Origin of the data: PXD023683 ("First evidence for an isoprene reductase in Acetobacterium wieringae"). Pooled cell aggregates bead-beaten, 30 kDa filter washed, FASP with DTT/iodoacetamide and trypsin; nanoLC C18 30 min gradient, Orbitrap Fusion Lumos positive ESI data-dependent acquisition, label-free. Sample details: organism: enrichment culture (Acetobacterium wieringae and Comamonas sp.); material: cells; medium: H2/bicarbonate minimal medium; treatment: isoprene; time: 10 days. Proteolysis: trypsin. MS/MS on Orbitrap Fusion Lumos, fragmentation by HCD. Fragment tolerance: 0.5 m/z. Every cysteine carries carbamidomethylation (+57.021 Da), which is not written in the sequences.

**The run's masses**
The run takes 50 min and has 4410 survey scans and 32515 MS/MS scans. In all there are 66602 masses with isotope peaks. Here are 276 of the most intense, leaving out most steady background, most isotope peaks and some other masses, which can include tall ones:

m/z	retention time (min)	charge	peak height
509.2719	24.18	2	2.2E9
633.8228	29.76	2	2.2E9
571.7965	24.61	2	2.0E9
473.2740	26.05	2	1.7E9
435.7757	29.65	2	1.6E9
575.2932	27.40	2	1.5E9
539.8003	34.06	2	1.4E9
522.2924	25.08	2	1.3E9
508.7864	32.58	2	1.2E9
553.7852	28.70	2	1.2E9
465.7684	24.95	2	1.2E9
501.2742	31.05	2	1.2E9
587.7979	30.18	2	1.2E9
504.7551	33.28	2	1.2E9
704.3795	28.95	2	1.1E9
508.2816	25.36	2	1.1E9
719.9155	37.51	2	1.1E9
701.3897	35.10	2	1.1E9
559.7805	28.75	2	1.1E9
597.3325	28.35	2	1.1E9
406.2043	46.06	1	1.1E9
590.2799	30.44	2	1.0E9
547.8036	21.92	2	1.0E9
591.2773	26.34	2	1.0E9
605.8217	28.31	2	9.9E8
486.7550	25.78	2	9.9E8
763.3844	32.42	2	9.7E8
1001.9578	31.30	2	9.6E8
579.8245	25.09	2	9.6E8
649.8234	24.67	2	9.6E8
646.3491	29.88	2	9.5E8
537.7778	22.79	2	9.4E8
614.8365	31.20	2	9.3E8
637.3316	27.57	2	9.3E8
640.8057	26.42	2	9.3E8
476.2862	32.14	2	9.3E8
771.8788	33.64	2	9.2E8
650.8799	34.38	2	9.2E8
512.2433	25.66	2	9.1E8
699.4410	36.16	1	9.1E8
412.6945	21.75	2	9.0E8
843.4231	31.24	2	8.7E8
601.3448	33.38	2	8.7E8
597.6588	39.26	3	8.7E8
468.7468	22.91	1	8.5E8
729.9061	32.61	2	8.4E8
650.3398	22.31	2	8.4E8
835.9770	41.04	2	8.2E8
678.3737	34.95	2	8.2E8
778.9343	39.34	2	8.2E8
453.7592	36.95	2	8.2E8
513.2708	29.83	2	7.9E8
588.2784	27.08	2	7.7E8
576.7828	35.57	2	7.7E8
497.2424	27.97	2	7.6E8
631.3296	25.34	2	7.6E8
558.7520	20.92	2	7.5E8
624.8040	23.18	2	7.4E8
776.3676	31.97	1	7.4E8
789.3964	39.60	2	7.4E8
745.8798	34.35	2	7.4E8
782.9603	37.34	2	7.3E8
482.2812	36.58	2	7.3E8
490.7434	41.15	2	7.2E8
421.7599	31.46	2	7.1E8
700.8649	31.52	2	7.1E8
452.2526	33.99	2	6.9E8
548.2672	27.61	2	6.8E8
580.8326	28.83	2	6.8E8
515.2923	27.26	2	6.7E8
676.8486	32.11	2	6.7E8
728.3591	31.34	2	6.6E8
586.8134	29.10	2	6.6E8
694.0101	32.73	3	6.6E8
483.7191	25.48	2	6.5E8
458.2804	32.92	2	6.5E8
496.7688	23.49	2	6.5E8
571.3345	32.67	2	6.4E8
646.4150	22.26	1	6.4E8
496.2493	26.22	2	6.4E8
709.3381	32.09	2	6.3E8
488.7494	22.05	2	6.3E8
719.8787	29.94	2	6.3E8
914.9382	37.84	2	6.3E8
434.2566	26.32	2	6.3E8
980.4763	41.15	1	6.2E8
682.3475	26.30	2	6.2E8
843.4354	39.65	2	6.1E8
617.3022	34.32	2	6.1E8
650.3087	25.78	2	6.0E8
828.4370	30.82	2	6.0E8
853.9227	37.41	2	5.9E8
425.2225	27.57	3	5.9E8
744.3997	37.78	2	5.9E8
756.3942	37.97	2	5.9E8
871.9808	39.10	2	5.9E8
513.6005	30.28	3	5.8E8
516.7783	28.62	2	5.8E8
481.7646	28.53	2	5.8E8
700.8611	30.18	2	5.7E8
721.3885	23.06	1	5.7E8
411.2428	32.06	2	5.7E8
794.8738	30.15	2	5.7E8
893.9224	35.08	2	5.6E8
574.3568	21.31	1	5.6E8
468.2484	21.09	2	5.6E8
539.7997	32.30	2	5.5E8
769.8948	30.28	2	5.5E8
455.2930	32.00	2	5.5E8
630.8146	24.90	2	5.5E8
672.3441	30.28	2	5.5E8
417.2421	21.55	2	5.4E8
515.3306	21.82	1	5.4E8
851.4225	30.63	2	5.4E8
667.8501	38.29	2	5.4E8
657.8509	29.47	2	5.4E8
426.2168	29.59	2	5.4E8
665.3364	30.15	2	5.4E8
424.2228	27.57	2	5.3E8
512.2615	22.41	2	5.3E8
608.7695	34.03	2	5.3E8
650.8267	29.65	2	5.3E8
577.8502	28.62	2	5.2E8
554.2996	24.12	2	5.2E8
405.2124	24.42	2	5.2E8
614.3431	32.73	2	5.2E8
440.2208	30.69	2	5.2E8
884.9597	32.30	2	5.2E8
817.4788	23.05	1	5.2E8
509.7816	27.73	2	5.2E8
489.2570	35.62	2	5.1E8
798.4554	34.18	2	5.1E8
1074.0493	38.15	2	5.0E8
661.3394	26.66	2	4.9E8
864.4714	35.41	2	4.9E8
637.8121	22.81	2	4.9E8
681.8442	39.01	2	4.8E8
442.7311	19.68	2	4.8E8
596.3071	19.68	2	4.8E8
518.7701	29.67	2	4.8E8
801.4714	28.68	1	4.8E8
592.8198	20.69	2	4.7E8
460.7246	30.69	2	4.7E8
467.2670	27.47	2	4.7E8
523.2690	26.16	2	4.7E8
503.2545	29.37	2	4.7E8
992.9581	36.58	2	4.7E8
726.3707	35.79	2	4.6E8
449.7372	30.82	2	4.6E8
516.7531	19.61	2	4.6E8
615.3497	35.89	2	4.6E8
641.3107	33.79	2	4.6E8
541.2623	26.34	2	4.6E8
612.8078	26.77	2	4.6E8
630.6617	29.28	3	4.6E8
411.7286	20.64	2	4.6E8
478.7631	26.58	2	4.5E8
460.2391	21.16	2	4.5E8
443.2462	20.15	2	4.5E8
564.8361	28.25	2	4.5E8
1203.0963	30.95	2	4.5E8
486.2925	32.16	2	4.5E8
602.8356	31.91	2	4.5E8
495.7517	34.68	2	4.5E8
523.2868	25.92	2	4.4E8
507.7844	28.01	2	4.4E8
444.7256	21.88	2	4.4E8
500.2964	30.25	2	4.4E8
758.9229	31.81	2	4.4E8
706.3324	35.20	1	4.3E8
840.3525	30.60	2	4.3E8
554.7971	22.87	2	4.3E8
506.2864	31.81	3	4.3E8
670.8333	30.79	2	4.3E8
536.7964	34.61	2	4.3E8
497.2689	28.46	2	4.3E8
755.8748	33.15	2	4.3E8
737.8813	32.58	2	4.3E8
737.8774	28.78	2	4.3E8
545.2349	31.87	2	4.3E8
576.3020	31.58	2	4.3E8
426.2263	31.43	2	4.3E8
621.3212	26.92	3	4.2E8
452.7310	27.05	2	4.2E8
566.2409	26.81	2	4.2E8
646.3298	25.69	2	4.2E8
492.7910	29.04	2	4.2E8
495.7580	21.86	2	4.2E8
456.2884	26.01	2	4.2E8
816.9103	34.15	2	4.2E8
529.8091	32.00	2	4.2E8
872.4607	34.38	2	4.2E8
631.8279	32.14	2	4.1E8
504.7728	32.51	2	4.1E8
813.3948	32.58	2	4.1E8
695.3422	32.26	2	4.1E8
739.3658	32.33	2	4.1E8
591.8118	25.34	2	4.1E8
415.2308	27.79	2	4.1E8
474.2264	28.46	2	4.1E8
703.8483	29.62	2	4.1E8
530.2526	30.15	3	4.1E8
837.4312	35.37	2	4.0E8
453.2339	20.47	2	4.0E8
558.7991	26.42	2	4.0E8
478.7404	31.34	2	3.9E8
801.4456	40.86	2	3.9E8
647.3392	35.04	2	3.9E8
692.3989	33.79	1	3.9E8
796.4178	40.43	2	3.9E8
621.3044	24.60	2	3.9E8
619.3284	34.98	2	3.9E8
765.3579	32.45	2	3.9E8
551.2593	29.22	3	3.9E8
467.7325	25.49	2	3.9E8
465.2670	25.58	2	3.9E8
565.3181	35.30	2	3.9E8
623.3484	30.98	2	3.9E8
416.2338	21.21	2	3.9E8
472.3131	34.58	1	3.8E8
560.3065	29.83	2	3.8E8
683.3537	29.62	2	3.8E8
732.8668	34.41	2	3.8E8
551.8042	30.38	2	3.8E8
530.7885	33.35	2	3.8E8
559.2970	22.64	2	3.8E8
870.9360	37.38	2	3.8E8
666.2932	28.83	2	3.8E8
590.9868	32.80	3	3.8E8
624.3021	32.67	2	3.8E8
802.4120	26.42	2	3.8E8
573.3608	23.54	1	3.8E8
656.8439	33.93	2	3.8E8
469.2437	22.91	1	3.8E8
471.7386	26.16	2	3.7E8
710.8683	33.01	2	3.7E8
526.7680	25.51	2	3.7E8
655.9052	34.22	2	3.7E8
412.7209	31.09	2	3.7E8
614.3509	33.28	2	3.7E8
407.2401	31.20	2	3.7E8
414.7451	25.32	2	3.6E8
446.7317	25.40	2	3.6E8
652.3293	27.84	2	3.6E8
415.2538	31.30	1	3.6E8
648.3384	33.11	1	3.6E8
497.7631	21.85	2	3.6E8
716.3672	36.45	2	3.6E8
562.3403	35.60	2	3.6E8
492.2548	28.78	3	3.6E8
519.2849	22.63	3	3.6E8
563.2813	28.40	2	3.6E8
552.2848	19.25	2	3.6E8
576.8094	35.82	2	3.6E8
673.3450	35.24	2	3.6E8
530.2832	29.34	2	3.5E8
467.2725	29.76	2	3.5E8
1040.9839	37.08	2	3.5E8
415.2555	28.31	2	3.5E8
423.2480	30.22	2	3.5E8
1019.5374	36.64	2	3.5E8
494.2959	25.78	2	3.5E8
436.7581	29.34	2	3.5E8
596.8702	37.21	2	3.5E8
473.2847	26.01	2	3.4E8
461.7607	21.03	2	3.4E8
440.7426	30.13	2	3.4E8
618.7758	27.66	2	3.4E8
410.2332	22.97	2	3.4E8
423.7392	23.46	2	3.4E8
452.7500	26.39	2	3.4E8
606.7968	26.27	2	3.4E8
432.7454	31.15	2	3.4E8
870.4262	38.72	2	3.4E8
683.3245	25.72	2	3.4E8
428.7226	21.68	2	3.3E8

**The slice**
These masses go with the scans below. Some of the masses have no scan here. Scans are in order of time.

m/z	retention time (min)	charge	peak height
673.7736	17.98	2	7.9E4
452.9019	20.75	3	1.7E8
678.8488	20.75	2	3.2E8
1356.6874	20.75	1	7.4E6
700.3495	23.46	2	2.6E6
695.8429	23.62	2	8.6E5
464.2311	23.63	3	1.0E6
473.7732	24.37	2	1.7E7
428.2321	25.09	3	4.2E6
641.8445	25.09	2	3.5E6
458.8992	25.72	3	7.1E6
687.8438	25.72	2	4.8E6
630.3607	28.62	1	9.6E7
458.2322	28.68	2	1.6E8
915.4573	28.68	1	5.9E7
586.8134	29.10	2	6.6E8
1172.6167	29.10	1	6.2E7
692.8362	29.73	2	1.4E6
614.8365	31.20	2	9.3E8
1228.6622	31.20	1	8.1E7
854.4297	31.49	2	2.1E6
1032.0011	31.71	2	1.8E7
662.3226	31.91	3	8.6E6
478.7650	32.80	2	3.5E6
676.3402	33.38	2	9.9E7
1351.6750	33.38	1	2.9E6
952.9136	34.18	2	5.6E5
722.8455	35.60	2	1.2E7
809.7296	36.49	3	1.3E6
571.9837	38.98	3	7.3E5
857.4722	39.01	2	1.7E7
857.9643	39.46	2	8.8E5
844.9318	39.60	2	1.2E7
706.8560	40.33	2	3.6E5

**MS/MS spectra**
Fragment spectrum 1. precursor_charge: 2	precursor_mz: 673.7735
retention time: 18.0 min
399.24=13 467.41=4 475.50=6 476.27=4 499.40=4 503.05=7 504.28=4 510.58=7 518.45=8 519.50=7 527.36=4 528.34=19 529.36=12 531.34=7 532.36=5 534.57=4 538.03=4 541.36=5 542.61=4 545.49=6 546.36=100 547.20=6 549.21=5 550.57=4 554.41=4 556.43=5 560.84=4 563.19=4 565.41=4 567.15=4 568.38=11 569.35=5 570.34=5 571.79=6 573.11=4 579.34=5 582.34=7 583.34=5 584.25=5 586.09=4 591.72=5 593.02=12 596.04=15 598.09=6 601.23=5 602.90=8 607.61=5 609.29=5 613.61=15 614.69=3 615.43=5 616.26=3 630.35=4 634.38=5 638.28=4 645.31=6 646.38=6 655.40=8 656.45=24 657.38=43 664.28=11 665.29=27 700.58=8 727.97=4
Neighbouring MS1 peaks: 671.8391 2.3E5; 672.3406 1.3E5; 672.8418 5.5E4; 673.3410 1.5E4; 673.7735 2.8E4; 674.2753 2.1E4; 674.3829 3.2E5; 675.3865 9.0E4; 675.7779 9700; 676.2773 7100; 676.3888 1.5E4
Peak labels: no ion series assigned
Call: not identified

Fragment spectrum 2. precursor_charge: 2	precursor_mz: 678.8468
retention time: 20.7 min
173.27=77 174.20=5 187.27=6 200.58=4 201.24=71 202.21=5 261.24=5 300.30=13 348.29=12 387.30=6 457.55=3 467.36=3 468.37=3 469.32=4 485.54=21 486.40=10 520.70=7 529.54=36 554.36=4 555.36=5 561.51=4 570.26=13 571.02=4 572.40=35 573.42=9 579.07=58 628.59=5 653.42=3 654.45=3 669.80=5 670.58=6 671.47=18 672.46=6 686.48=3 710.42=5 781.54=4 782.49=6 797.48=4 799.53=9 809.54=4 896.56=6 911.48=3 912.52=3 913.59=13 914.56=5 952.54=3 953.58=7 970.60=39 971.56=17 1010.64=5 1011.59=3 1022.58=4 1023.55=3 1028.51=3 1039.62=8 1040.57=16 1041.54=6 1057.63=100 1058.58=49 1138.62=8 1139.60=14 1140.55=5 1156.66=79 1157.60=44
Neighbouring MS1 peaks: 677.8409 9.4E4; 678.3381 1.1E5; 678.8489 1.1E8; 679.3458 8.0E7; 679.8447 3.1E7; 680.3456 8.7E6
Peak labels: 261.24 = y2 +NK | 348.29 = y3 +S | 485.54 = y4 +H | 572.40 = y5 +S | 671.47 = y6 +V | 799.53 = y7 +Q | 913.59 = y8 +N | 970.60 = y9 +G | 1057.63 = y10 +S | 529.54 = y10(2+) | 1156.66 = y11 +V | 579.07 = y11(2+) | 628.59 = y12(2+) +V | 201.24 = b2 +TV | 300.30 = b3 +V | 387.30 = b4 +S | 686.48 = b7 +GNQ | 467.36 = y4-H2O | 468.37 = y4-NH3 | 554.36 = y5-H2O | 555.36 = y5-NH3 | 653.42 = y6-H2O | 654.45 = y6-NH3 | 781.54 = y7-H2O | 782.49 = y7-NH3 | 896.56 = y8-NH3 | 952.54 = y9-H2O | 953.58 = y9-NH3 | 1039.62 = y10-H2O | 1040.57 = y10-NH3 | 1138.62 = y11-H2O | 1139.60 = y11-NH3 | 173.27 = a2 | 573.42 = y5 isotope | 672.46 = y6 isotope | 914.56 = y8 isotope | 971.56 = y9 isotope | 1041.54 = y10-NH3 isotope | 1058.58 = y10 isotope | 1140.55 = y11-NH3 isotope | 1157.60 = y11 isotope
Call: TVVSGNQVSHSNK (0.99)

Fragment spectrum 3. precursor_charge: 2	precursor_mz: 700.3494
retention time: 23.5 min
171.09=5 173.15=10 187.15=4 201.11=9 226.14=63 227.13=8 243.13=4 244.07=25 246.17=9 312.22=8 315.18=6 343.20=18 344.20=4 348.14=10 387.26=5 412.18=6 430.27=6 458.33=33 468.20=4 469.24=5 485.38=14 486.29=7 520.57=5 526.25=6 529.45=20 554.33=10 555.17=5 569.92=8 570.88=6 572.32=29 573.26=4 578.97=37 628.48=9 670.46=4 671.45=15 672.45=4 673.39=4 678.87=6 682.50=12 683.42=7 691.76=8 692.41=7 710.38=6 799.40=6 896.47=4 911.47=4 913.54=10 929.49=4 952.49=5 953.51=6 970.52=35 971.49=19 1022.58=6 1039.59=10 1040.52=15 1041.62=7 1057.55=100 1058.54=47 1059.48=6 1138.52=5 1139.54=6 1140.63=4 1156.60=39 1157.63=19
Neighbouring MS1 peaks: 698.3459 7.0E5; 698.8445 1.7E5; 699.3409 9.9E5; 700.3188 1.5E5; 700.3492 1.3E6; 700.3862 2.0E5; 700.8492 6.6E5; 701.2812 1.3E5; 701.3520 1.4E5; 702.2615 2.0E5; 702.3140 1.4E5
Against scan 2, the neutral mass is about 43.01 Da heavier. The peaks in common include scan 2's y7, y8, y9, y10, y10(2+), y11, y11(2+) and y12(2+). Shifted by that mass: that scan's b2 to 244.07, b3 to 343.20, b4 to 430.27.
Peak labels: 348.14 = y3 +SNK | 485.38 = y4 +H | 572.32 = y5 +S | 671.45 = y6 +V | 799.40 = y7 +Q | 913.54 = y8 +N | 970.52 = y9 +G | 1057.55 = y10 +S | 529.45 = y10(2+) | 1156.60 = y11 +V | 578.97 = y11(2+) | 628.48 = y12(2+) +V | 244.07 = b2 +(carb)-TV | 343.20 = b3 +V | 430.27 = b4 +S | 243.13 = y2-H2O | 468.20 = y4-NH3 | 554.33 = y5-H2O | 896.47 = y8-NH3 | 952.49 = y9-H2O | 953.51 = y9-NH3 | 1039.59 = y10-H2O | 1040.52 = y10-NH3 | 1138.52 = y11-H2O | 226.14 = b2-H2O | 412.18 = b4-H2O | 469.24 = b5-H2O | 315.18 = a3 | 573.26 = y5 isotope | 672.45 = y6 isotope | 971.49 = y9 isotope | 1041.62 = y10-NH3 isotope | 1058.54 = y10 isotope | 1157.63 = y11 isotope
Call: (carb)-TVVSGNQVSHSNK (0.85) or another sequence or form (0.15)

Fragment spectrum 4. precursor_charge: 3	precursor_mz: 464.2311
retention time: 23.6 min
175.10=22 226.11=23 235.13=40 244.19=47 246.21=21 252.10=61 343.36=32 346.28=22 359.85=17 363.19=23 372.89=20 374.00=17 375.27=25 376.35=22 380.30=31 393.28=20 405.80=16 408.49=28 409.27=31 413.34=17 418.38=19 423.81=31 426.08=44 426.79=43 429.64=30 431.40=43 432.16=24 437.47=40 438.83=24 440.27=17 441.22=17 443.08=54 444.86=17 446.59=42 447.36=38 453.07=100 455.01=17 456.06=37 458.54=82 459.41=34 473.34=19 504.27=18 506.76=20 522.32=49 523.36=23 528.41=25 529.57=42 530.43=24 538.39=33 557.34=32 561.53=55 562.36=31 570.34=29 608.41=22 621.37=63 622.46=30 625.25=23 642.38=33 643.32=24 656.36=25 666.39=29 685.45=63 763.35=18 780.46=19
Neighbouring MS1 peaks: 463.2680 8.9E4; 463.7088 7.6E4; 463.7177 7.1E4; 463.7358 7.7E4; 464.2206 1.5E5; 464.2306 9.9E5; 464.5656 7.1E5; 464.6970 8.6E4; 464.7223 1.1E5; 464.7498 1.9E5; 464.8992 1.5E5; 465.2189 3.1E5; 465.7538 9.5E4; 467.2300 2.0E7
Peak labels: 246.21 = y2 +VK | 393.28 = y3 +M(ox) | 522.32 = y4 +E | 621.37 = y5 +V | 506.76 = y8(2+) +FDK | 570.34 = y9(2+) +Q | 252.10 = b2 +NH | 380.30 = b3 +Q | 642.38 = b5 +FD | 504.27 = y4-H2O | 363.19 = b3-NH3 | 375.27 = y6(2+) or y3-H2O | 458.54 = prec-H2O(3+) | 523.36 = y4 isotope | 622.46 = y5 isotope
Call: NHQFDKVEM(ox)VK (0.99)

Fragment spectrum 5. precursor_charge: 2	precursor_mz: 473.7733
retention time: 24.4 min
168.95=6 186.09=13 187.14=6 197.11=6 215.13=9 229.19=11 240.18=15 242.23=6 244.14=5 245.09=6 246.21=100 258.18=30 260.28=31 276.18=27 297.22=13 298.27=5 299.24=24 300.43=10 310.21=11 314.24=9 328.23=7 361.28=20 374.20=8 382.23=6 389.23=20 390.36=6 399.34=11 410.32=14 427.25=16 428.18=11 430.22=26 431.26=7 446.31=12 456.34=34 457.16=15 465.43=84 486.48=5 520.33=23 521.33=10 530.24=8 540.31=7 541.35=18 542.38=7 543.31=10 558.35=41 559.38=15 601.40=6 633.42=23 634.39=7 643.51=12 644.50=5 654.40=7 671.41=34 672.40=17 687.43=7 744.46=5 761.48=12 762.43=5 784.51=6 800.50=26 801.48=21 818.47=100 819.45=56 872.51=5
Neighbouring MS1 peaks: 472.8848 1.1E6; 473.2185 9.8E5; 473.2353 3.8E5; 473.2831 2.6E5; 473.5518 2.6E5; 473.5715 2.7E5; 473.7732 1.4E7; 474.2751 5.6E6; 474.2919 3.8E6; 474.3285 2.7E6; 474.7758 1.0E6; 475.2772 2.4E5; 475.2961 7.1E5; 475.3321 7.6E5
Peak labels: 276.18 = y2 +EK | 389.23 = y3 +I | 520.33 = y4 +M | 633.42 = y5 +I | 761.48 = y6 +Q | 818.47 = y7 +G | 186.09 = b2 +KG | 314.24 = b3 +Q | 427.25 = b4 +I | 558.35 = b5 +M | 671.41 = b6 +I | 800.50 = b7 +E | 258.18 = y2-H2O | 744.46 = y6-NH3 | 297.22 = b3-NH3 | 540.31 = b5-H2O | 541.35 = b5-NH3 | 654.40 = b6-NH3 | 399.34 = a4 | 390.36 = y3 isotope | 521.33 = y4 isotope | 542.38 = b5-NH3 isotope | 559.38 = b5 isotope | 634.39 = y5 isotope | 672.40 = b6 isotope | 762.43 = y6 isotope | 819.45 = y7 isotope
Call: KGQIMIEK (0.99)

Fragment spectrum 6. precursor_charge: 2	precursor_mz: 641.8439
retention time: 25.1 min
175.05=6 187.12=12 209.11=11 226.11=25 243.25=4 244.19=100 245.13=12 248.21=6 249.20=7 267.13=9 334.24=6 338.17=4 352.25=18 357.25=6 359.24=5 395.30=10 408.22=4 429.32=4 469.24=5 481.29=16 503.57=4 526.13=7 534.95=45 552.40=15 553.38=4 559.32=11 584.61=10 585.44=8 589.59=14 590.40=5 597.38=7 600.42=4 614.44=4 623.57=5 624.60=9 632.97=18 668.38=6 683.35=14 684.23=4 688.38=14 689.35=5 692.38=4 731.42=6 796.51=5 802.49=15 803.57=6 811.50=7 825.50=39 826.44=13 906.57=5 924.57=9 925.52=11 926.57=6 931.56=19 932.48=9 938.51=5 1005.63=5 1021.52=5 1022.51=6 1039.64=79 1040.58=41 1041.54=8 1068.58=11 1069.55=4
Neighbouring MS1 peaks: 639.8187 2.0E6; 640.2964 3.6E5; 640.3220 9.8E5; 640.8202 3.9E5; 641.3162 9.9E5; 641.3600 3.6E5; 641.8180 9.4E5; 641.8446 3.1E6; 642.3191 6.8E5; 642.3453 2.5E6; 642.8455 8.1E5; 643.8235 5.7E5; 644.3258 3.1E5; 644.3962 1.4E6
Peak labels: 244.19 = y2 +PK | 359.24 = y3 +D | 600.42 = y5 +KI | 731.42 = y6 +M | 802.49 = y7 +A | 931.56 = y8 +E | 1068.58 = y9 +H | 534.95 = y9(2+) | 352.25 = b3 +TLH | 481.29 = b4 +E | 552.40 = b5 +A | 683.35 = b6 +M | 811.50 = b7 +K | 924.57 = b8 +I | 1039.64 = b9 +D | 226.11 = y2-H2O | 334.24 = b3-H2O | 906.57 = b8-H2O | 1021.52 = b9-H2O | 1022.51 = b9-NH3 | 187.12 = a2 | 632.97 = prec-H2O(2+) | 553.38 = b5 isotope | 684.23 = b6 isotope | 803.57 = y7 isotope | 932.48 = y8 isotope | 1040.58 = b9 isotope | 1069.55 = y9 isotope
Call: TLHEAMKIDPK (0.99)

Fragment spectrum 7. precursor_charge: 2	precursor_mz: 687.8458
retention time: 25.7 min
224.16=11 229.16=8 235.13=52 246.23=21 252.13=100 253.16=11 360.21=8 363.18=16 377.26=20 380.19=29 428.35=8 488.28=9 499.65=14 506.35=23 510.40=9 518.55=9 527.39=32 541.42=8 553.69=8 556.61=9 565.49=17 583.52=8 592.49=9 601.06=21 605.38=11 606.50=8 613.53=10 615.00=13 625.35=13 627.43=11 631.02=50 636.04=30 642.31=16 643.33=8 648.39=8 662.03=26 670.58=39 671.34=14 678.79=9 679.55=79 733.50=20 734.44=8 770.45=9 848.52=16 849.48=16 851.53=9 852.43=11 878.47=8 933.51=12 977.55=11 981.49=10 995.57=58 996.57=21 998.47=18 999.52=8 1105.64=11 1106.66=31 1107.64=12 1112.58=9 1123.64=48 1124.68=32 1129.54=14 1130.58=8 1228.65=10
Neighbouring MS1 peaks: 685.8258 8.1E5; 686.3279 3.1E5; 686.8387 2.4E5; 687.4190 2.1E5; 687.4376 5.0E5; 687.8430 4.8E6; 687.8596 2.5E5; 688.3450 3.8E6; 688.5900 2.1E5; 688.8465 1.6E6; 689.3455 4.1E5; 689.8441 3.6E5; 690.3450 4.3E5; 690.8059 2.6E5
Compared with scan 4, the neutral mass is about 15.99 Da lighter. Recurring here: that scan's b2, b3, b5 and y2. Shifted by that mass: that scan's y3 to 377.26, y4 to 506.35, y5 to 605.38.
Peak labels: 246.23 = y2 +VK | 377.26 = y3 +M | 506.35 = y4 +E | 605.38 = y5 +V | 733.50 = y6 +K | 848.52 = y7 +D | 995.57 = y8 +F | 1123.64 = y9 +Q | 631.02 = y10(2+) +H | 252.13 = b2 +NH | 380.19 = b3 +Q | 527.39 = b4 +F | 642.31 = b5 +D | 770.45 = b6 +K | 998.47 = b8 +VE | 1129.54 = b9 +M | 565.49 = b9(2+) | 1228.65 = b10 +V | 615.00 = b10(2+) | 229.16 = y2-NH3 | 360.21 = y3-NH3 | 488.28 = y4-H2O | 977.55 = y8-H2O | 1105.64 = y9-H2O | 235.13 = b2-NH3 | 363.18 = b3-NH3 | 625.35 = b5-NH3 | 851.53 = b7-H2O | 852.43 = b7-NH3 | 981.49 = b8-NH3 | 1112.58 = b9-NH3 | 224.16 = a2 | 678.79 = prec-H2O(2+) | 643.33 = b5 isotope | 734.44 = y6 isotope | 996.57 = y8 isotope | 999.52 = b8 isotope | 1124.68 = y9 isotope | 1130.58 = b9 isotope
Call: NHQFDKVEMVK (0.99)

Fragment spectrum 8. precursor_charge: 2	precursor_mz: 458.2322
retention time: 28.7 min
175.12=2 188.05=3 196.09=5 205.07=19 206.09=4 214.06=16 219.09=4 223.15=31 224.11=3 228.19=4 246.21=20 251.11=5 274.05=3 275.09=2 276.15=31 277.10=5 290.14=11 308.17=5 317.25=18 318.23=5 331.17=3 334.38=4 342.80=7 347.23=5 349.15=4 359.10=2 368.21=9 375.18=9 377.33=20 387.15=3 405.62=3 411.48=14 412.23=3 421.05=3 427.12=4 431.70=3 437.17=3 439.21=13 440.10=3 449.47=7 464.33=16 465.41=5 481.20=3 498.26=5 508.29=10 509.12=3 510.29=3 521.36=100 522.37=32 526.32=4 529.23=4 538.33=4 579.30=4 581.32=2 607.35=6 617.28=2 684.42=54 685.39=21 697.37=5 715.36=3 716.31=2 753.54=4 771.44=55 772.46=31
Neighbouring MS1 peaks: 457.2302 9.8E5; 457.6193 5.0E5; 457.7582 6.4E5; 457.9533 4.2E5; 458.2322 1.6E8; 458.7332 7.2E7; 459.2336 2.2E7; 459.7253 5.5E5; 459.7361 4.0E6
Peak labels: 246.21 = y2 +VK | 317.25 = y3 +A | 464.33 = y4 +F | 521.36 = y5 +G | 684.42 = y6 +Y | 771.44 = y7 +S | 228.19 = y2-H2O | 214.06 = b3-H2O | 581.32 = b6-H2O | 377.33 = y7-H2O(2+) or b4-H2O | 465.41 = y4 isotope | 522.37 = y5 isotope | 685.39 = y6 isotope | 772.46 = y7 isotope
Call: GSSYGFAVK (0.98)

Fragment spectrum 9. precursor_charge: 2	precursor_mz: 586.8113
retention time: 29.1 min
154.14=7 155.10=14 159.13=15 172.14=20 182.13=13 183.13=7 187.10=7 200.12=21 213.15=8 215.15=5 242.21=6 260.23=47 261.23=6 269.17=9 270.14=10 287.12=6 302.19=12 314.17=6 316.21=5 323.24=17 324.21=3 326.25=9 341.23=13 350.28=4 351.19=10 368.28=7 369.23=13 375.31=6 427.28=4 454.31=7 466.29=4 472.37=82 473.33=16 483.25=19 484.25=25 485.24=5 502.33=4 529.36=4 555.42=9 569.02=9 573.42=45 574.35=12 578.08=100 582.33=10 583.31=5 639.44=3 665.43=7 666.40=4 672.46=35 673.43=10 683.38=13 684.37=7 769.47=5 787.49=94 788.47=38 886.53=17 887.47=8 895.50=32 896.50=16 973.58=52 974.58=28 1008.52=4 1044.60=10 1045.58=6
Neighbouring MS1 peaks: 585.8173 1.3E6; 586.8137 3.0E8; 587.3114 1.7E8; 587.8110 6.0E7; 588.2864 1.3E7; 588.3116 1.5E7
Peak labels: 260.23 = y2 +LK | 375.31 = y3 +D | 472.37 = y4 +P | 573.42 = y5 +T | 672.46 = y6 +V | 787.49 = y7 +D | 886.53 = y8 +V | 973.58 = y9 +S | 1044.60 = y10 +A | 200.12 = b2 +QA | 287.12 = b3 +S | 242.21 = y2-H2O | 454.31 = y4-H2O | 555.42 = y5-H2O | 769.47 = y7-H2O | 182.13 = b2-H2O | 269.17 = b3-H2O | 270.14 = b3-NH3 | 368.28 = b4-H2O | 369.23 = b4-NH3 | 483.25 = b5-H2O | 484.25 = b5-NH3 | 582.33 = b6-H2O | 683.38 = b7-H2O | 895.50 = b9-H2O | 1008.52 = b10-H2O | 172.14 = a2 | 578.08 = prec-H2O(2+) | 473.33 = y4 isotope | 485.24 = b5-NH3 isotope | 574.35 = y5 isotope | 673.43 = y6 isotope | 788.47 = y7 isotope | 887.47 = y8 isotope | 974.58 = y9 isotope | 1045.58 = y10 isotope
Call: QASVDVTPDLK (0.99)

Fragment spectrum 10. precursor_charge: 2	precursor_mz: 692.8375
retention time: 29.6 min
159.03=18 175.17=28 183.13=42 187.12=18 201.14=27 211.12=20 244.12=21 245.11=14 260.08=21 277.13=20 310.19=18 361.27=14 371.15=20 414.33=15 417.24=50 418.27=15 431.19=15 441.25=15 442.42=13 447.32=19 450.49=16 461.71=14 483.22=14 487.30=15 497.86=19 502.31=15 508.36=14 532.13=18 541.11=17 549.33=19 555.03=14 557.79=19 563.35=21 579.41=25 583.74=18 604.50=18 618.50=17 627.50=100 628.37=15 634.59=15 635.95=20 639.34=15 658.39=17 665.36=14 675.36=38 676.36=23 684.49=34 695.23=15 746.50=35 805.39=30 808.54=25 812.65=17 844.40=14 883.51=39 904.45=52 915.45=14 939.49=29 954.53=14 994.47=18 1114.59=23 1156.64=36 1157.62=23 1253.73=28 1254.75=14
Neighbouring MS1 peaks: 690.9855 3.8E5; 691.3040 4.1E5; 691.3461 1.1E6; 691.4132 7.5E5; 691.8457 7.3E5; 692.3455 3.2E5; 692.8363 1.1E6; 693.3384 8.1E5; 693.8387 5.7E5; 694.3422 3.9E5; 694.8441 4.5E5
Peak labels: 675.36 = y5 | 746.50 = y6 +A | 883.51 = y7 +H | 954.53 = y8 +A | 1156.64 = y10 +SD | 1253.73 = y11 +P | 627.50 = y11(2+) | 431.19 = b4 | 502.31 = b5 +A | 639.34 = b6 +H | 939.49 = b9 +ATQ | 658.39 = y5-NH3 | 211.12 = b2-H2O | 201.14 = a2 | 159.03 = imm W | 1157.62 = y10 isotope | 1254.75 = y11 isotope
Call: MPSDAHATQWLK (0.99)

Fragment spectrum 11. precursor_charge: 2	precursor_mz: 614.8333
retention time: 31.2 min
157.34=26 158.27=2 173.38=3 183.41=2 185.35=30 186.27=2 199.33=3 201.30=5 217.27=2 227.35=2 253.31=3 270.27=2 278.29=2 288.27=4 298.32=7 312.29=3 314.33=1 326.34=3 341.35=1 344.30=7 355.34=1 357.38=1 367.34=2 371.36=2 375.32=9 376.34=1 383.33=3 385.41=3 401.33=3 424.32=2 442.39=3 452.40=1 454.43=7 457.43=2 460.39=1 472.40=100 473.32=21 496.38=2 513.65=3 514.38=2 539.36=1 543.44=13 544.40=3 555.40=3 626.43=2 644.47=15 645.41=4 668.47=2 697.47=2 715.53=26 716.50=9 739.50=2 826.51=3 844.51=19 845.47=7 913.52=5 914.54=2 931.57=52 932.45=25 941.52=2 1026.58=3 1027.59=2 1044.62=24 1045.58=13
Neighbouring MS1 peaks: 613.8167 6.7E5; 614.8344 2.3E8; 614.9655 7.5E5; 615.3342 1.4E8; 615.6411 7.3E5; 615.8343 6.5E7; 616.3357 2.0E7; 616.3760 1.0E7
Peak labels: 278.29 = y2 +MK | 375.32 = y3 +P | 472.40 = y4 +P | 543.44 = y5 +A | 644.47 = y6 +T | 715.53 = y7 +A | 844.51 = y8 +E | 931.57 = y9 +S | 1044.62 = y10 +L | 185.35 = b2 +AL | 298.32 = b3 +L | 385.41 = b4 +S | 514.38 = b5 +E | 454.43 = y4-H2O | 697.47 = y7-H2O | 826.51 = y8-H2O | 913.52 = y9-H2O | 1026.58 = y10-H2O | 367.34 = b4-H2O | 496.38 = b5-H2O | 157.34 = a2 | 376.34 = y3 isotope | 473.32 = y4 isotope | 544.40 = y5 isotope | 645.41 = y6 isotope | 716.50 = y7 isotope | 845.47 = y8 isotope | 932.45 = y9 isotope | 1045.58 = y10 isotope
Call: ALLSEATAPPMK (0.99)

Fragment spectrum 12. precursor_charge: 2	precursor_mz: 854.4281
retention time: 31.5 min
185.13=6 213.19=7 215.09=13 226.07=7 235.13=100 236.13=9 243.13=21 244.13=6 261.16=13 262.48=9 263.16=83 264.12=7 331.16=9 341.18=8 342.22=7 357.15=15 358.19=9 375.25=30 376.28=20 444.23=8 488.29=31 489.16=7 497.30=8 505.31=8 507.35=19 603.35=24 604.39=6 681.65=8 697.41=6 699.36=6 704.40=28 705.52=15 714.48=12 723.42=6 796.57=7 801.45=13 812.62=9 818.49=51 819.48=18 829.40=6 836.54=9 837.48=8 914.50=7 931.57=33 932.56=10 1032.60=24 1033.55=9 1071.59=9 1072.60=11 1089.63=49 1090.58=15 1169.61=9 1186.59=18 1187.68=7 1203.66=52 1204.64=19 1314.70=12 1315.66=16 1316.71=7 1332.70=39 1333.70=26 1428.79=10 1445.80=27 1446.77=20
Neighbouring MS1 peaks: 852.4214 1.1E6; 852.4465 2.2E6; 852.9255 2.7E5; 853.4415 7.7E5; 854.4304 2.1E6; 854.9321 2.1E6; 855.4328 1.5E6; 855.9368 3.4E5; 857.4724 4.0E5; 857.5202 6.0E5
Peak labels: 261.16 = y2 +NK | 375.25 = y3 +N | 488.29 = y4 +L | 603.35 = y5 +N(deam) | 704.40 = y6 +T | 818.49 = y7 +N | 931.57 = y8 +I | 1032.60 = y9 +T | 1089.63 = y10 +G | 1203.66 = y11 +N | 1332.70 = y12 +E | 1445.80 = y13 +L | 723.42 = y13(2+) | 263.16 = b2 +YV | 376.28 = b3 +L | 505.31 = b4 +E | 243.13 = y2-H2O | 357.15 = y3-H2O | 801.45 = y7-NH3 | 914.50 = y8-NH3 | 1071.59 = y10-H2O | 1072.60 = y10-NH3 | 1186.59 = y11-NH3 | 1314.70 = y12-H2O | 1428.79 = y13-NH3 | 714.48 = y13-H2O(2+) | 235.13 = a2 | 1315.66 = b12-H2O or y12-NH3 | 489.16 = y4 isotope | 604.39 = y5 isotope | 705.52 = y6 isotope | 819.48 = y7 isotope | 932.56 = y8 isotope | 1033.55 = y9 isotope | 1090.58 = y10 isotope | 1187.68 = y11-NH3 isotope | 1204.64 = y11 isotope | 1446.77 = y13 isotope
Call: YVLENGTINTN(deam)LNNK (0.90) or YVLENGTINTNLN(deam)NK (0.05)

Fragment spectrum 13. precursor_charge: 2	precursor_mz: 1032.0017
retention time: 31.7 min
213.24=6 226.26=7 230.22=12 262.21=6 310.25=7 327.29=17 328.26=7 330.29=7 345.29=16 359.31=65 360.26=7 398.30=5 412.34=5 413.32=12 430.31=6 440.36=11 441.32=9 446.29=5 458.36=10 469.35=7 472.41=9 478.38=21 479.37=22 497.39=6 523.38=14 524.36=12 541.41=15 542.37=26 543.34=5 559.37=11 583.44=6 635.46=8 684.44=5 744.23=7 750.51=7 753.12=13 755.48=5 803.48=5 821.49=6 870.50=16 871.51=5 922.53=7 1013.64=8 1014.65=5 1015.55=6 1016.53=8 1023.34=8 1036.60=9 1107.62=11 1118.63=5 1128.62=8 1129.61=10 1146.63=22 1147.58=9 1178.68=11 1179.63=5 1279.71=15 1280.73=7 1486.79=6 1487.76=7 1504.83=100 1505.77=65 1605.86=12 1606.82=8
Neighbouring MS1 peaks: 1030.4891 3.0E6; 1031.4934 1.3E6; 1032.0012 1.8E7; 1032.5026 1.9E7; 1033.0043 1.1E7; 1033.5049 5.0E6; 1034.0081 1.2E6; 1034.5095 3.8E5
Peak labels: 262.21 = y2 +DK | 359.31 = y3 +P | 472.41 = y4 +I | 635.46 = y5 +Y | 750.51 = y6 +D | 821.49 = y7 +A | 922.53 = y8 +T | 1036.60 = y9 +N | 1107.62 = y10 +A | 1178.68 = y11 +A | 1279.71 = y12 +T | 1504.83 = y14 +PQ | 753.12 = y14(2+) | 1605.86 = y15 +T | 230.22 = b2 +QT | 345.29 = b3 +D | 458.36 = b4 +L | 559.37 = b5 +T | 1486.79 = y14-H2O | 1487.76 = y14-NH3 | 213.24 = b2-NH3 | 327.29 = b3-H2O | 440.36 = b4-H2O | 541.41 = b5-H2O | 542.37 = b5-NH3 | 430.31 = a4 | 360.26 = y3 isotope | 543.34 = b5-NH3 isotope | 1179.63 = y11 isotope | 1280.73 = y12 isotope | 1505.77 = y14 isotope | 1606.82 = y15 isotope
Call: QTDLTPQTAANTADYIPDK (0.99)

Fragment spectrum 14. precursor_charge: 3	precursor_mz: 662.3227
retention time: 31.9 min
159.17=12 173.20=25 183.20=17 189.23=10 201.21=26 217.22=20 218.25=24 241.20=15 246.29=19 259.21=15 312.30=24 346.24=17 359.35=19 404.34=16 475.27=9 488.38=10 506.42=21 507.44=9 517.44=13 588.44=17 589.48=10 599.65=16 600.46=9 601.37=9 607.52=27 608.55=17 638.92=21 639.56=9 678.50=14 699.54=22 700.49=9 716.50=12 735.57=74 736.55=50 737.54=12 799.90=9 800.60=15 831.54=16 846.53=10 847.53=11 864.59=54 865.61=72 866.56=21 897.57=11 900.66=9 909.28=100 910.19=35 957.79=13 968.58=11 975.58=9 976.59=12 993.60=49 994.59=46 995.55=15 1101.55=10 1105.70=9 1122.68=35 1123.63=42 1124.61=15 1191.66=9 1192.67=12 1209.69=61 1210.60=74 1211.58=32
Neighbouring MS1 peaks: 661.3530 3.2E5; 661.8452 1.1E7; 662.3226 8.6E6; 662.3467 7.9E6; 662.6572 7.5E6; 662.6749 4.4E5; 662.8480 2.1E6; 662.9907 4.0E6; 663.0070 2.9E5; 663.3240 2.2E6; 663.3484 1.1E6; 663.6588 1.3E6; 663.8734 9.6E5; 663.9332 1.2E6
Peak labels: 218.25 = y2 +AK | 404.34 = y4 +AD | 517.44 = y5 +I | 588.44 = y6 +A | 716.50 = y7 +Q | 831.54 = y8 +D | 735.57 = y14(2+) | 799.90 = y15(2+) +E | 865.61 = y16(2+) +M | 909.28 = y17(2+) +S | 957.79 = y18(2+) +P | 638.92 = y18(3+) | 897.57 = b9 | 968.58 = b10 +A | 699.54 = b13(2+) +WDQ | 201.21 = y2-NH3 | 159.17 = imm W
Call: APSMERPAGAWDQAIADAK (0.99)

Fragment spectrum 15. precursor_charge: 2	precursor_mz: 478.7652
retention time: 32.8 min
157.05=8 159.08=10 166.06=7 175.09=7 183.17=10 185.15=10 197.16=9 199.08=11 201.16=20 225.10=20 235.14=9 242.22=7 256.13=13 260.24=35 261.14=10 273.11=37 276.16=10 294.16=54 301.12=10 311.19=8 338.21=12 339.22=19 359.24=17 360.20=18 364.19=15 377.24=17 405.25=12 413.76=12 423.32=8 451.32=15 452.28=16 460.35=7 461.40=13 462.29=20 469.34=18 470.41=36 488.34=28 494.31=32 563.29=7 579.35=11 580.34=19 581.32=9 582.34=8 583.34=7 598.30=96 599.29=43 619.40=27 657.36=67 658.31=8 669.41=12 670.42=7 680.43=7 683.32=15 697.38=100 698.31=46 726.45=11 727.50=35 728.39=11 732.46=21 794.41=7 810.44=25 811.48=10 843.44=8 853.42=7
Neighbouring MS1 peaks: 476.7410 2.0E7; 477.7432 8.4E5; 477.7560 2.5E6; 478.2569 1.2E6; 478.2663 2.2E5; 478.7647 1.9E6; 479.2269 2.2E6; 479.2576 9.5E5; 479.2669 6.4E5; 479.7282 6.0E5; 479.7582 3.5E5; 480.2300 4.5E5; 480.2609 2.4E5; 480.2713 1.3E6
Peak labels: 260.24 = y2 +LK | 359.24 = y3 +V | 261.14 = b2 +Q(deam)M | 598.30 = b5 +LSH | 697.38 = b6 +V | 810.44 = b7 +L | 242.22 = y2-H2O | 580.34 = b5-H2O | 680.43 = b6-NH3 | 669.41 = a6 | 599.29 = b5 isotope | 698.31 = b6 isotope | 811.48 = b7 isotope
Call: Q(deam)MLSHVLK (0.98)

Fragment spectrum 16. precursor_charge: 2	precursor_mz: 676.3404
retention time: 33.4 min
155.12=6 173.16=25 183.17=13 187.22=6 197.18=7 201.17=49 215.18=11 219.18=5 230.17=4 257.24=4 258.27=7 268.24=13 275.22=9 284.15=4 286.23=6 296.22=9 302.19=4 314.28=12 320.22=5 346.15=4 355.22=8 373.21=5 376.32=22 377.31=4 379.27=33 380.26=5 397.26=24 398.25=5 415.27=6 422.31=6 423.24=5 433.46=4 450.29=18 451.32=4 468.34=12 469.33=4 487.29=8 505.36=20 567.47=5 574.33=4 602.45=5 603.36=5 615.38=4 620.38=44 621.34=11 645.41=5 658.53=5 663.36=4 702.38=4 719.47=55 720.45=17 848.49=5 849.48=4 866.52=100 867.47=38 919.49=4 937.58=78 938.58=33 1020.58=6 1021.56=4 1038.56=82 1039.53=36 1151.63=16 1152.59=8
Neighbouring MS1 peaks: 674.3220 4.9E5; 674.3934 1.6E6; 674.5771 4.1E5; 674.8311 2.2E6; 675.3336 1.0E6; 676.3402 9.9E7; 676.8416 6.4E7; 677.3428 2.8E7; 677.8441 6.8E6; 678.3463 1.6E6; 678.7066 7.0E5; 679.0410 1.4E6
Peak labels: 275.22 = y2 +QK | 376.32 = y3 +T | 505.36 = y4 +E | 620.38 = y5 +D | 719.47 = y6 +V | 866.52 = y7 +F | 937.58 = y8 +A | 1038.56 = y9 +T | 1151.63 = y10 +L | 201.17 = b2 +EA | 314.28 = b3 +L | 415.27 = b4 +T | 257.24 = y2-H2O | 258.27 = y2-NH3 | 487.29 = y4-H2O | 602.45 = y5-H2O | 702.38 = y6-NH3 | 848.49 = y7-H2O | 919.49 = y8-H2O | 1020.58 = y9-H2O | 183.17 = b2-H2O | 296.22 = b3-H2O | 397.26 = b4-H2O | 468.34 = b5-H2O | 615.38 = b6-H2O | 173.16 = a2 | 286.23 = a3 | 377.31 = y3 isotope | 621.34 = y5 isotope | 720.45 = y6 isotope | 867.47 = y7 isotope | 938.58 = y8 isotope | 1039.53 = y9 isotope | 1152.59 = y10 isotope
Call: EALTAFVDETQK (0.99)

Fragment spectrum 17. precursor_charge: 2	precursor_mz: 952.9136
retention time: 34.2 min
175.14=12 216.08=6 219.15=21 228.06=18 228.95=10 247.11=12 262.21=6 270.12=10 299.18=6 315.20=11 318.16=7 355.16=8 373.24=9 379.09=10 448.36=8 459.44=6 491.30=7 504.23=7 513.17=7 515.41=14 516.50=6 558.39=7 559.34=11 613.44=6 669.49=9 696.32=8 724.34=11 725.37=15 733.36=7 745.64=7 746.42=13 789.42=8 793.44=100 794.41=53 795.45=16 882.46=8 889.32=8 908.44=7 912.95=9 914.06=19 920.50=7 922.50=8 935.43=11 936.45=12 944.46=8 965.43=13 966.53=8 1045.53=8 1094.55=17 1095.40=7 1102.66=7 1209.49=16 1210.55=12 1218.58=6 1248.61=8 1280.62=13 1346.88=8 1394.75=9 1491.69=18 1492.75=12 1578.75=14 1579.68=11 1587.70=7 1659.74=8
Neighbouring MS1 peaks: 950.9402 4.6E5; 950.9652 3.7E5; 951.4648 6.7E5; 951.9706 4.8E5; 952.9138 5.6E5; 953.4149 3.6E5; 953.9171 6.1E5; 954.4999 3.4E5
Peak labels: 669.49 = y5 | 1045.53 = y8 +TQF | 373.24 = b3 +EDQ | 559.34 = b4 +W | 789.42 = b6 +ET | 355.16 = b3-H2O | 1218.58 = b10-H2O
Call: EDQWETATQFYETEK (0.60) or another sequence or form (0.40)

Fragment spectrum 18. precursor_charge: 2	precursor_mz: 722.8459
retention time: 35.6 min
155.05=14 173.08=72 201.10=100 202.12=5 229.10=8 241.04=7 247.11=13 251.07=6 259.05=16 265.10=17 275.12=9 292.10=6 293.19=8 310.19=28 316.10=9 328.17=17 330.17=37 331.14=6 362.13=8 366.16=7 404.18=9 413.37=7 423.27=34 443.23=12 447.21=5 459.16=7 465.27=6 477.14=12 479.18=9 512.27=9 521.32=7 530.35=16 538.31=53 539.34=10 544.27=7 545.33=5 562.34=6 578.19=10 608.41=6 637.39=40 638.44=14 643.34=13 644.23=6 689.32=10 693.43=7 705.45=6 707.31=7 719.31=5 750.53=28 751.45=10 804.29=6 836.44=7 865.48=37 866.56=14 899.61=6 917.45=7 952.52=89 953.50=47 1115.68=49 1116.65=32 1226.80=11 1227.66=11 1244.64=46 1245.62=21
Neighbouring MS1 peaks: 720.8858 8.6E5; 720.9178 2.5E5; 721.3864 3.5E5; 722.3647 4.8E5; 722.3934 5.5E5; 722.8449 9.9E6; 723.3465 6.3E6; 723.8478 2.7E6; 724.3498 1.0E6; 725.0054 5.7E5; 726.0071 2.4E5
Peak labels: 310.19 = y2 +YK | 423.27 = y3 +L | 538.31 = y4 +D | 637.39 = y5 +V | 750.53 = y6 +L | 865.48 = y7 +D | 952.52 = y8 +S | 1115.68 = y9 +Y | 1244.64 = y10 +E | 201.10 = b2 +AE | 330.17 = b3 +E | 292.10 = y2-H2O | 293.19 = y2-NH3 | 521.32 = y4-NH3 | 562.34 = b5-H2O | 173.08 = a2 | 465.27 = a4 | 539.34 = y4 isotope | 638.44 = y5 isotope | 751.45 = y6 isotope | 866.56 = y7 isotope | 953.50 = y8 isotope | 1116.65 = y9 isotope | 1245.62 = y10 isotope
Call: AEEYSDLVDLYK (0.99)

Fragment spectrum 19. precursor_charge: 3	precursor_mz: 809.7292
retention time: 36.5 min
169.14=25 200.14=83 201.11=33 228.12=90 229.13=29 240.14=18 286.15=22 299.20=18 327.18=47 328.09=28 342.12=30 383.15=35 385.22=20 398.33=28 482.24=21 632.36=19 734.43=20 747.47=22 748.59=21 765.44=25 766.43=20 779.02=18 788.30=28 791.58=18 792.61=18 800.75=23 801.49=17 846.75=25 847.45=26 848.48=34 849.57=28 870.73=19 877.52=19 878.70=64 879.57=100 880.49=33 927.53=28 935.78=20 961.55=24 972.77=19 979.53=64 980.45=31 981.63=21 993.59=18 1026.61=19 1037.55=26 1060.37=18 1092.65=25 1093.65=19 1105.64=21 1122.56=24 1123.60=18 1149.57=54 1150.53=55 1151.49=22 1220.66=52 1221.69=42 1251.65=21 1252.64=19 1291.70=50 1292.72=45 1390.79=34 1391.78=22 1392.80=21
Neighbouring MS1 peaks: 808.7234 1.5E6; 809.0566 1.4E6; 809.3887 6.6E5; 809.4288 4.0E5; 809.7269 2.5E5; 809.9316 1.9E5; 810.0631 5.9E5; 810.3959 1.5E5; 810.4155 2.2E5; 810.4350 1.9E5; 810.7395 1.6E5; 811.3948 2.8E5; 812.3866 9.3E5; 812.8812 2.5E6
Peak labels: 734.43 = y6 | 1122.56 = y10 | 1251.65 = y11 +E | 1149.57 = y21(2+) | 765.44 = b7 | 383.15 = b7(2+) | 878.70 = b8 +L | 847.45 = b16(2+) | 286.15 = y2-H2O | 385.22 = y3-H2O | 747.47 = b7-H2O | 1123.60 = y10 isotope | 1252.64 = y11 isotope
Call: EAHEQAVLQGIEGTDDAFLVER (0.65) or another sequence or form (0.35)

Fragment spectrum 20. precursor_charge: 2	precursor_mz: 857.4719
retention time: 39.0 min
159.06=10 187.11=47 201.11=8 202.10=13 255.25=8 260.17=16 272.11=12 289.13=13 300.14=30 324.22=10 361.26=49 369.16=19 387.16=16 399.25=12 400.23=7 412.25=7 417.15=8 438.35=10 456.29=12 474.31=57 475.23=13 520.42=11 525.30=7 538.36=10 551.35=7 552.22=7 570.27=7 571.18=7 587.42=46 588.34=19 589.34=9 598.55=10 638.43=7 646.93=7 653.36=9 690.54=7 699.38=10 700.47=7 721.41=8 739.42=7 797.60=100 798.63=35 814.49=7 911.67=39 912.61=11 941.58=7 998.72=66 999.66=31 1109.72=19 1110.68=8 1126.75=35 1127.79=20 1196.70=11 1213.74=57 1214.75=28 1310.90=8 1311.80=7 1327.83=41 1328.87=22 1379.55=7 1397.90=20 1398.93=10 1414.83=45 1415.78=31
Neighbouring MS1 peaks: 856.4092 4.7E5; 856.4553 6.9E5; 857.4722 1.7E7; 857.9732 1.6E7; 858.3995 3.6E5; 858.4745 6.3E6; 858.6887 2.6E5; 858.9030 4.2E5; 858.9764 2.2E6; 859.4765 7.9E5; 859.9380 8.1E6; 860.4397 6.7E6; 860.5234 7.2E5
Peak labels: 260.17 = y2 +LK | 361.26 = y3 +T | 474.31 = y4 +L | 587.42 = y5 +L | 797.60 = y7 +PL | 911.67 = y8 +N | 998.72 = y9 +S | 1126.75 = y10 +Q | 1213.74 = y11 +S | 1327.83 = y12 +N | 1414.83 = y13 +S | 187.11 = b2 +DA | 300.14 = b3 +L | 387.16 = b4 +S | 588.34 = b6 +NS | 1109.72 = y10-NH3 | 1196.70 = y11-NH3 | 598.55 = y11-H2O(2+) | 1397.90 = y13-NH3 | 369.16 = b4-H2O | 570.27 = b6-H2O | 699.38 = b7-NH3 | 159.06 = a2 | 272.11 = a3 | 456.29 = y8(2+) or y4-H2O | 475.23 = y4 isotope | 589.34 = b6 isotope | 798.63 = y7 isotope | 912.61 = y8 isotope | 999.66 = y9 isotope | 1127.79 = y10 isotope | 1214.75 = y11 isotope | 1328.87 = y12 isotope | 1398.93 = y13-NH3 isotope | 1415.78 = y13 isotope
Call: DALSNSQSNPLLLTLK (0.99)

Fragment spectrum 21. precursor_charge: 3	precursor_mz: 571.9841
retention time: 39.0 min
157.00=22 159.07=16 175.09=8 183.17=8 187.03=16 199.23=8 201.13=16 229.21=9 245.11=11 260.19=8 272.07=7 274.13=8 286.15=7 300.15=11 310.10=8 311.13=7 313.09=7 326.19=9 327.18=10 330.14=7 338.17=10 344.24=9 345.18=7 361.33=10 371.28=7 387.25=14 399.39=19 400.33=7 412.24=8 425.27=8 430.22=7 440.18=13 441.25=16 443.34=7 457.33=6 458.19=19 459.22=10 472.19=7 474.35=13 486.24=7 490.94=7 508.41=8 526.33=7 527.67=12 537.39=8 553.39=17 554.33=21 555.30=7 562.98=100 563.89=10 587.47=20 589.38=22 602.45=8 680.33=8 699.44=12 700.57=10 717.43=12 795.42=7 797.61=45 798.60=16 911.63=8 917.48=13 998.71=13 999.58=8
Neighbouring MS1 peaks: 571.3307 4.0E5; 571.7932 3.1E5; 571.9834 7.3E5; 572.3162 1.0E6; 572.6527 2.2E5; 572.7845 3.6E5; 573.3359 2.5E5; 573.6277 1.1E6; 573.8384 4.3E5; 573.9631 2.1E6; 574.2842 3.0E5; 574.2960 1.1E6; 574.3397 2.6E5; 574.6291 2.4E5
Same neutral mass as scan 20, at another charge and at about the same time. The peaks in common include scan 20's b4, y2, y3, y4, y5, y7, y8 and y9.
Peak labels: 260.19 = y2 +LK | 361.33 = y3 +T | 474.35 = y4 +L | 587.47 = y5 +L | 700.57 = y6 +L | 797.61 = y7 +P | 399.39 = y7(2+) | 911.63 = y8 +N | 998.71 = y9 +S | 187.03 = b2 +DA | 300.15 = b3 +L | 387.25 = b4 +S | 917.48 = b9 | 344.24 = y3-NH3 | 457.33 = y4-NH3 | 490.94 = y9-H2O(2+) | 159.07 = a2 | 798.60 = y7 isotope | 999.58 = y9 isotope
Call: DALSNSQSNPLLLTLK (0.99)

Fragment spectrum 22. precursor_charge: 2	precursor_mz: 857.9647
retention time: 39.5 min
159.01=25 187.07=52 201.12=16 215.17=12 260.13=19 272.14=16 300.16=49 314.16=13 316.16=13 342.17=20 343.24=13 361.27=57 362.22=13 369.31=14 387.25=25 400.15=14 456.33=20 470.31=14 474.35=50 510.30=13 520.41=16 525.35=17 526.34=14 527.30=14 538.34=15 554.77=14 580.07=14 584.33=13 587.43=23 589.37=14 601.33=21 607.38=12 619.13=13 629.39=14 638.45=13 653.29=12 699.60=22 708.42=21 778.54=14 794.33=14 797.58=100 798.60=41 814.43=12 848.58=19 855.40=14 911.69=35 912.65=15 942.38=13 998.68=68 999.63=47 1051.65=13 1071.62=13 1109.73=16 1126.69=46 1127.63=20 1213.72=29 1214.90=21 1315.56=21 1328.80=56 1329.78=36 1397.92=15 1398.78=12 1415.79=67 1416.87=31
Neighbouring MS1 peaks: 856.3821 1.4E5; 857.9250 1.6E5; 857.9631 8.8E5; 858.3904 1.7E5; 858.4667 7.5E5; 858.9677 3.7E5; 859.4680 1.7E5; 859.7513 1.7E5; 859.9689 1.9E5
Compared with scan 21, the neutral mass is about 0.98 Da heavier. Recurring here: that scan's b4, y2, y3, y4, y5, y7, y8 and y9.
Peak labels: 260.13 = y2 +LK | 361.27 = y3 +T | 474.35 = y4 +L | 587.43 = y5 +L | 797.58 = y7 +PL | 911.69 = y8 +N | 998.68 = y9 +S | 1126.69 = y10 +Q | 1213.72 = y11 +S | 607.38 = y11(2+) | 1328.80 = y12 +N(deam) | 1415.79 = y13 +S | 708.42 = y13(2+) | 187.07 = b2 +DA | 300.16 = b3 +L | 387.25 = b4 +S | 589.37 = b6 +N(deam)S | 1109.73 = y10-NH3 | 159.01 = a2 | 272.14 = a3 | 456.33 = y4-H2O or y8(2+) | 362.22 = y3 isotope | 798.60 = y7 isotope | 912.65 = y8 isotope | 999.63 = y9 isotope | 1127.63 = y10 isotope | 1214.90 = y11 isotope | 1329.78 = y12 isotope | 1416.87 = y13 isotope
Call: DALSN(deam)SQSNPLLLTLK (0.90)

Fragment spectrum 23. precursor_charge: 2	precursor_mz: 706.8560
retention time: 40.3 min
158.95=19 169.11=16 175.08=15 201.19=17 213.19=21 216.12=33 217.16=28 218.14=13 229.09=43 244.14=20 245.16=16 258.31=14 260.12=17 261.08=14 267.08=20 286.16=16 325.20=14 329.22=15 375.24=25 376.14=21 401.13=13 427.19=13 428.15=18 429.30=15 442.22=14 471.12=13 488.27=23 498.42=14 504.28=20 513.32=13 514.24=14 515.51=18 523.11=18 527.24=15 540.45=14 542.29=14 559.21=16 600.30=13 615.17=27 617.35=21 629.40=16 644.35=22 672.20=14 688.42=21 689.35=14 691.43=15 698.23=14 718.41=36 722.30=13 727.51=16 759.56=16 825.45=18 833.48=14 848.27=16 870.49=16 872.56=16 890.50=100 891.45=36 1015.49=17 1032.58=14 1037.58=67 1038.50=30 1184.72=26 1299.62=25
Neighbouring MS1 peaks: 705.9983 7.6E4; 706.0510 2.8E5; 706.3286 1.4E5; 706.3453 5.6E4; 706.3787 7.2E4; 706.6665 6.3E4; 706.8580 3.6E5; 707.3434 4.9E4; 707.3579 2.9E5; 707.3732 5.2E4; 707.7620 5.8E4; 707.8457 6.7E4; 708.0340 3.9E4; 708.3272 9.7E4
Peak labels: 175.08 = y1 +R | 375.24 = y3 +SL | 504.28 = y4 +E | 617.35 = y5 +I | 718.41 = y6 +T | 833.48 = y7 +D | 890.50 = y8 +G | 1037.58 = y9 +F | 1184.72 = y10 +F | 1299.62 = y11 +D | 229.09 = b2 +ID | 376.14 = b3 +F | 523.11 = b4 +F | 600.30 = y5-NH3 | 201.19 = a2 | 891.45 = y8 isotope
Call: IDFFGDTIESLR (0.99)

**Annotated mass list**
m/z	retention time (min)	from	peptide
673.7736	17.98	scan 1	unknown
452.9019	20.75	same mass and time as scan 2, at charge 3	TVVSGNQVSHSNK
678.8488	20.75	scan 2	TVVSGNQVSHSNK
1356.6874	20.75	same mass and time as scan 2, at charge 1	TVVSGNQVSHSNK
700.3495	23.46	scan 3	(carb)-TVVSGNQVSHSNK
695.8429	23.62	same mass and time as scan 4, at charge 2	NHQFDKVEM(ox)VK
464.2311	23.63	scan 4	NHQFDKVEM(ox)VK
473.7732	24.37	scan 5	KGQIMIEK
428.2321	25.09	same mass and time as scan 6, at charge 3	TLHEAMKIDPK
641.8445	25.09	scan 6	TLHEAMKIDPK
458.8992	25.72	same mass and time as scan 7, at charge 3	NHQFDKVEMVK
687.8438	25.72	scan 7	NHQFDKVEMVK
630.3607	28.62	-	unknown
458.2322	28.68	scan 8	GSSYGFAVK
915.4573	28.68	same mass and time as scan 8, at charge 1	GSSYGFAVK
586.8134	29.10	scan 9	QASVDVTPDLK
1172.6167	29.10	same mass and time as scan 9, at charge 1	QASVDVTPDLK
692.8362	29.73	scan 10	MPSDAHATQWLK
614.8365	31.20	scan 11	ALLSEATAPPMK
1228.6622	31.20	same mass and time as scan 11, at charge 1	ALLSEATAPPMK
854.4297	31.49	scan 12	YVLENGTINTN(deam)LNNK (site uncertain)
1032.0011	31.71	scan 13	QTDLTPQTAANTADYIPDK
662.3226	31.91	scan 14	APSMERPAGAWDQAIADAK
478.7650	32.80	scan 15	Q(deam)MLSHVLK
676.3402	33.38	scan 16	EALTAFVDETQK
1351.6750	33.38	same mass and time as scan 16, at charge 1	EALTAFVDETQK
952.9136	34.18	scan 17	EDQWETATQFYETEK (uncertain)
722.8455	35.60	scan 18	AEEYSDLVDLYK
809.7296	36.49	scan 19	EAHEQAVLQGIEGTDDAFLVER (uncertain)
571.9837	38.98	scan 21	DALSNSQSNPLLLTLK
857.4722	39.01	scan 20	DALSNSQSNPLLLTLK
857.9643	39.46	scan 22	DALSN(deam)SQSNPLLLTLK
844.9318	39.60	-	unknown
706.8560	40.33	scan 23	IDFFGDTIESLR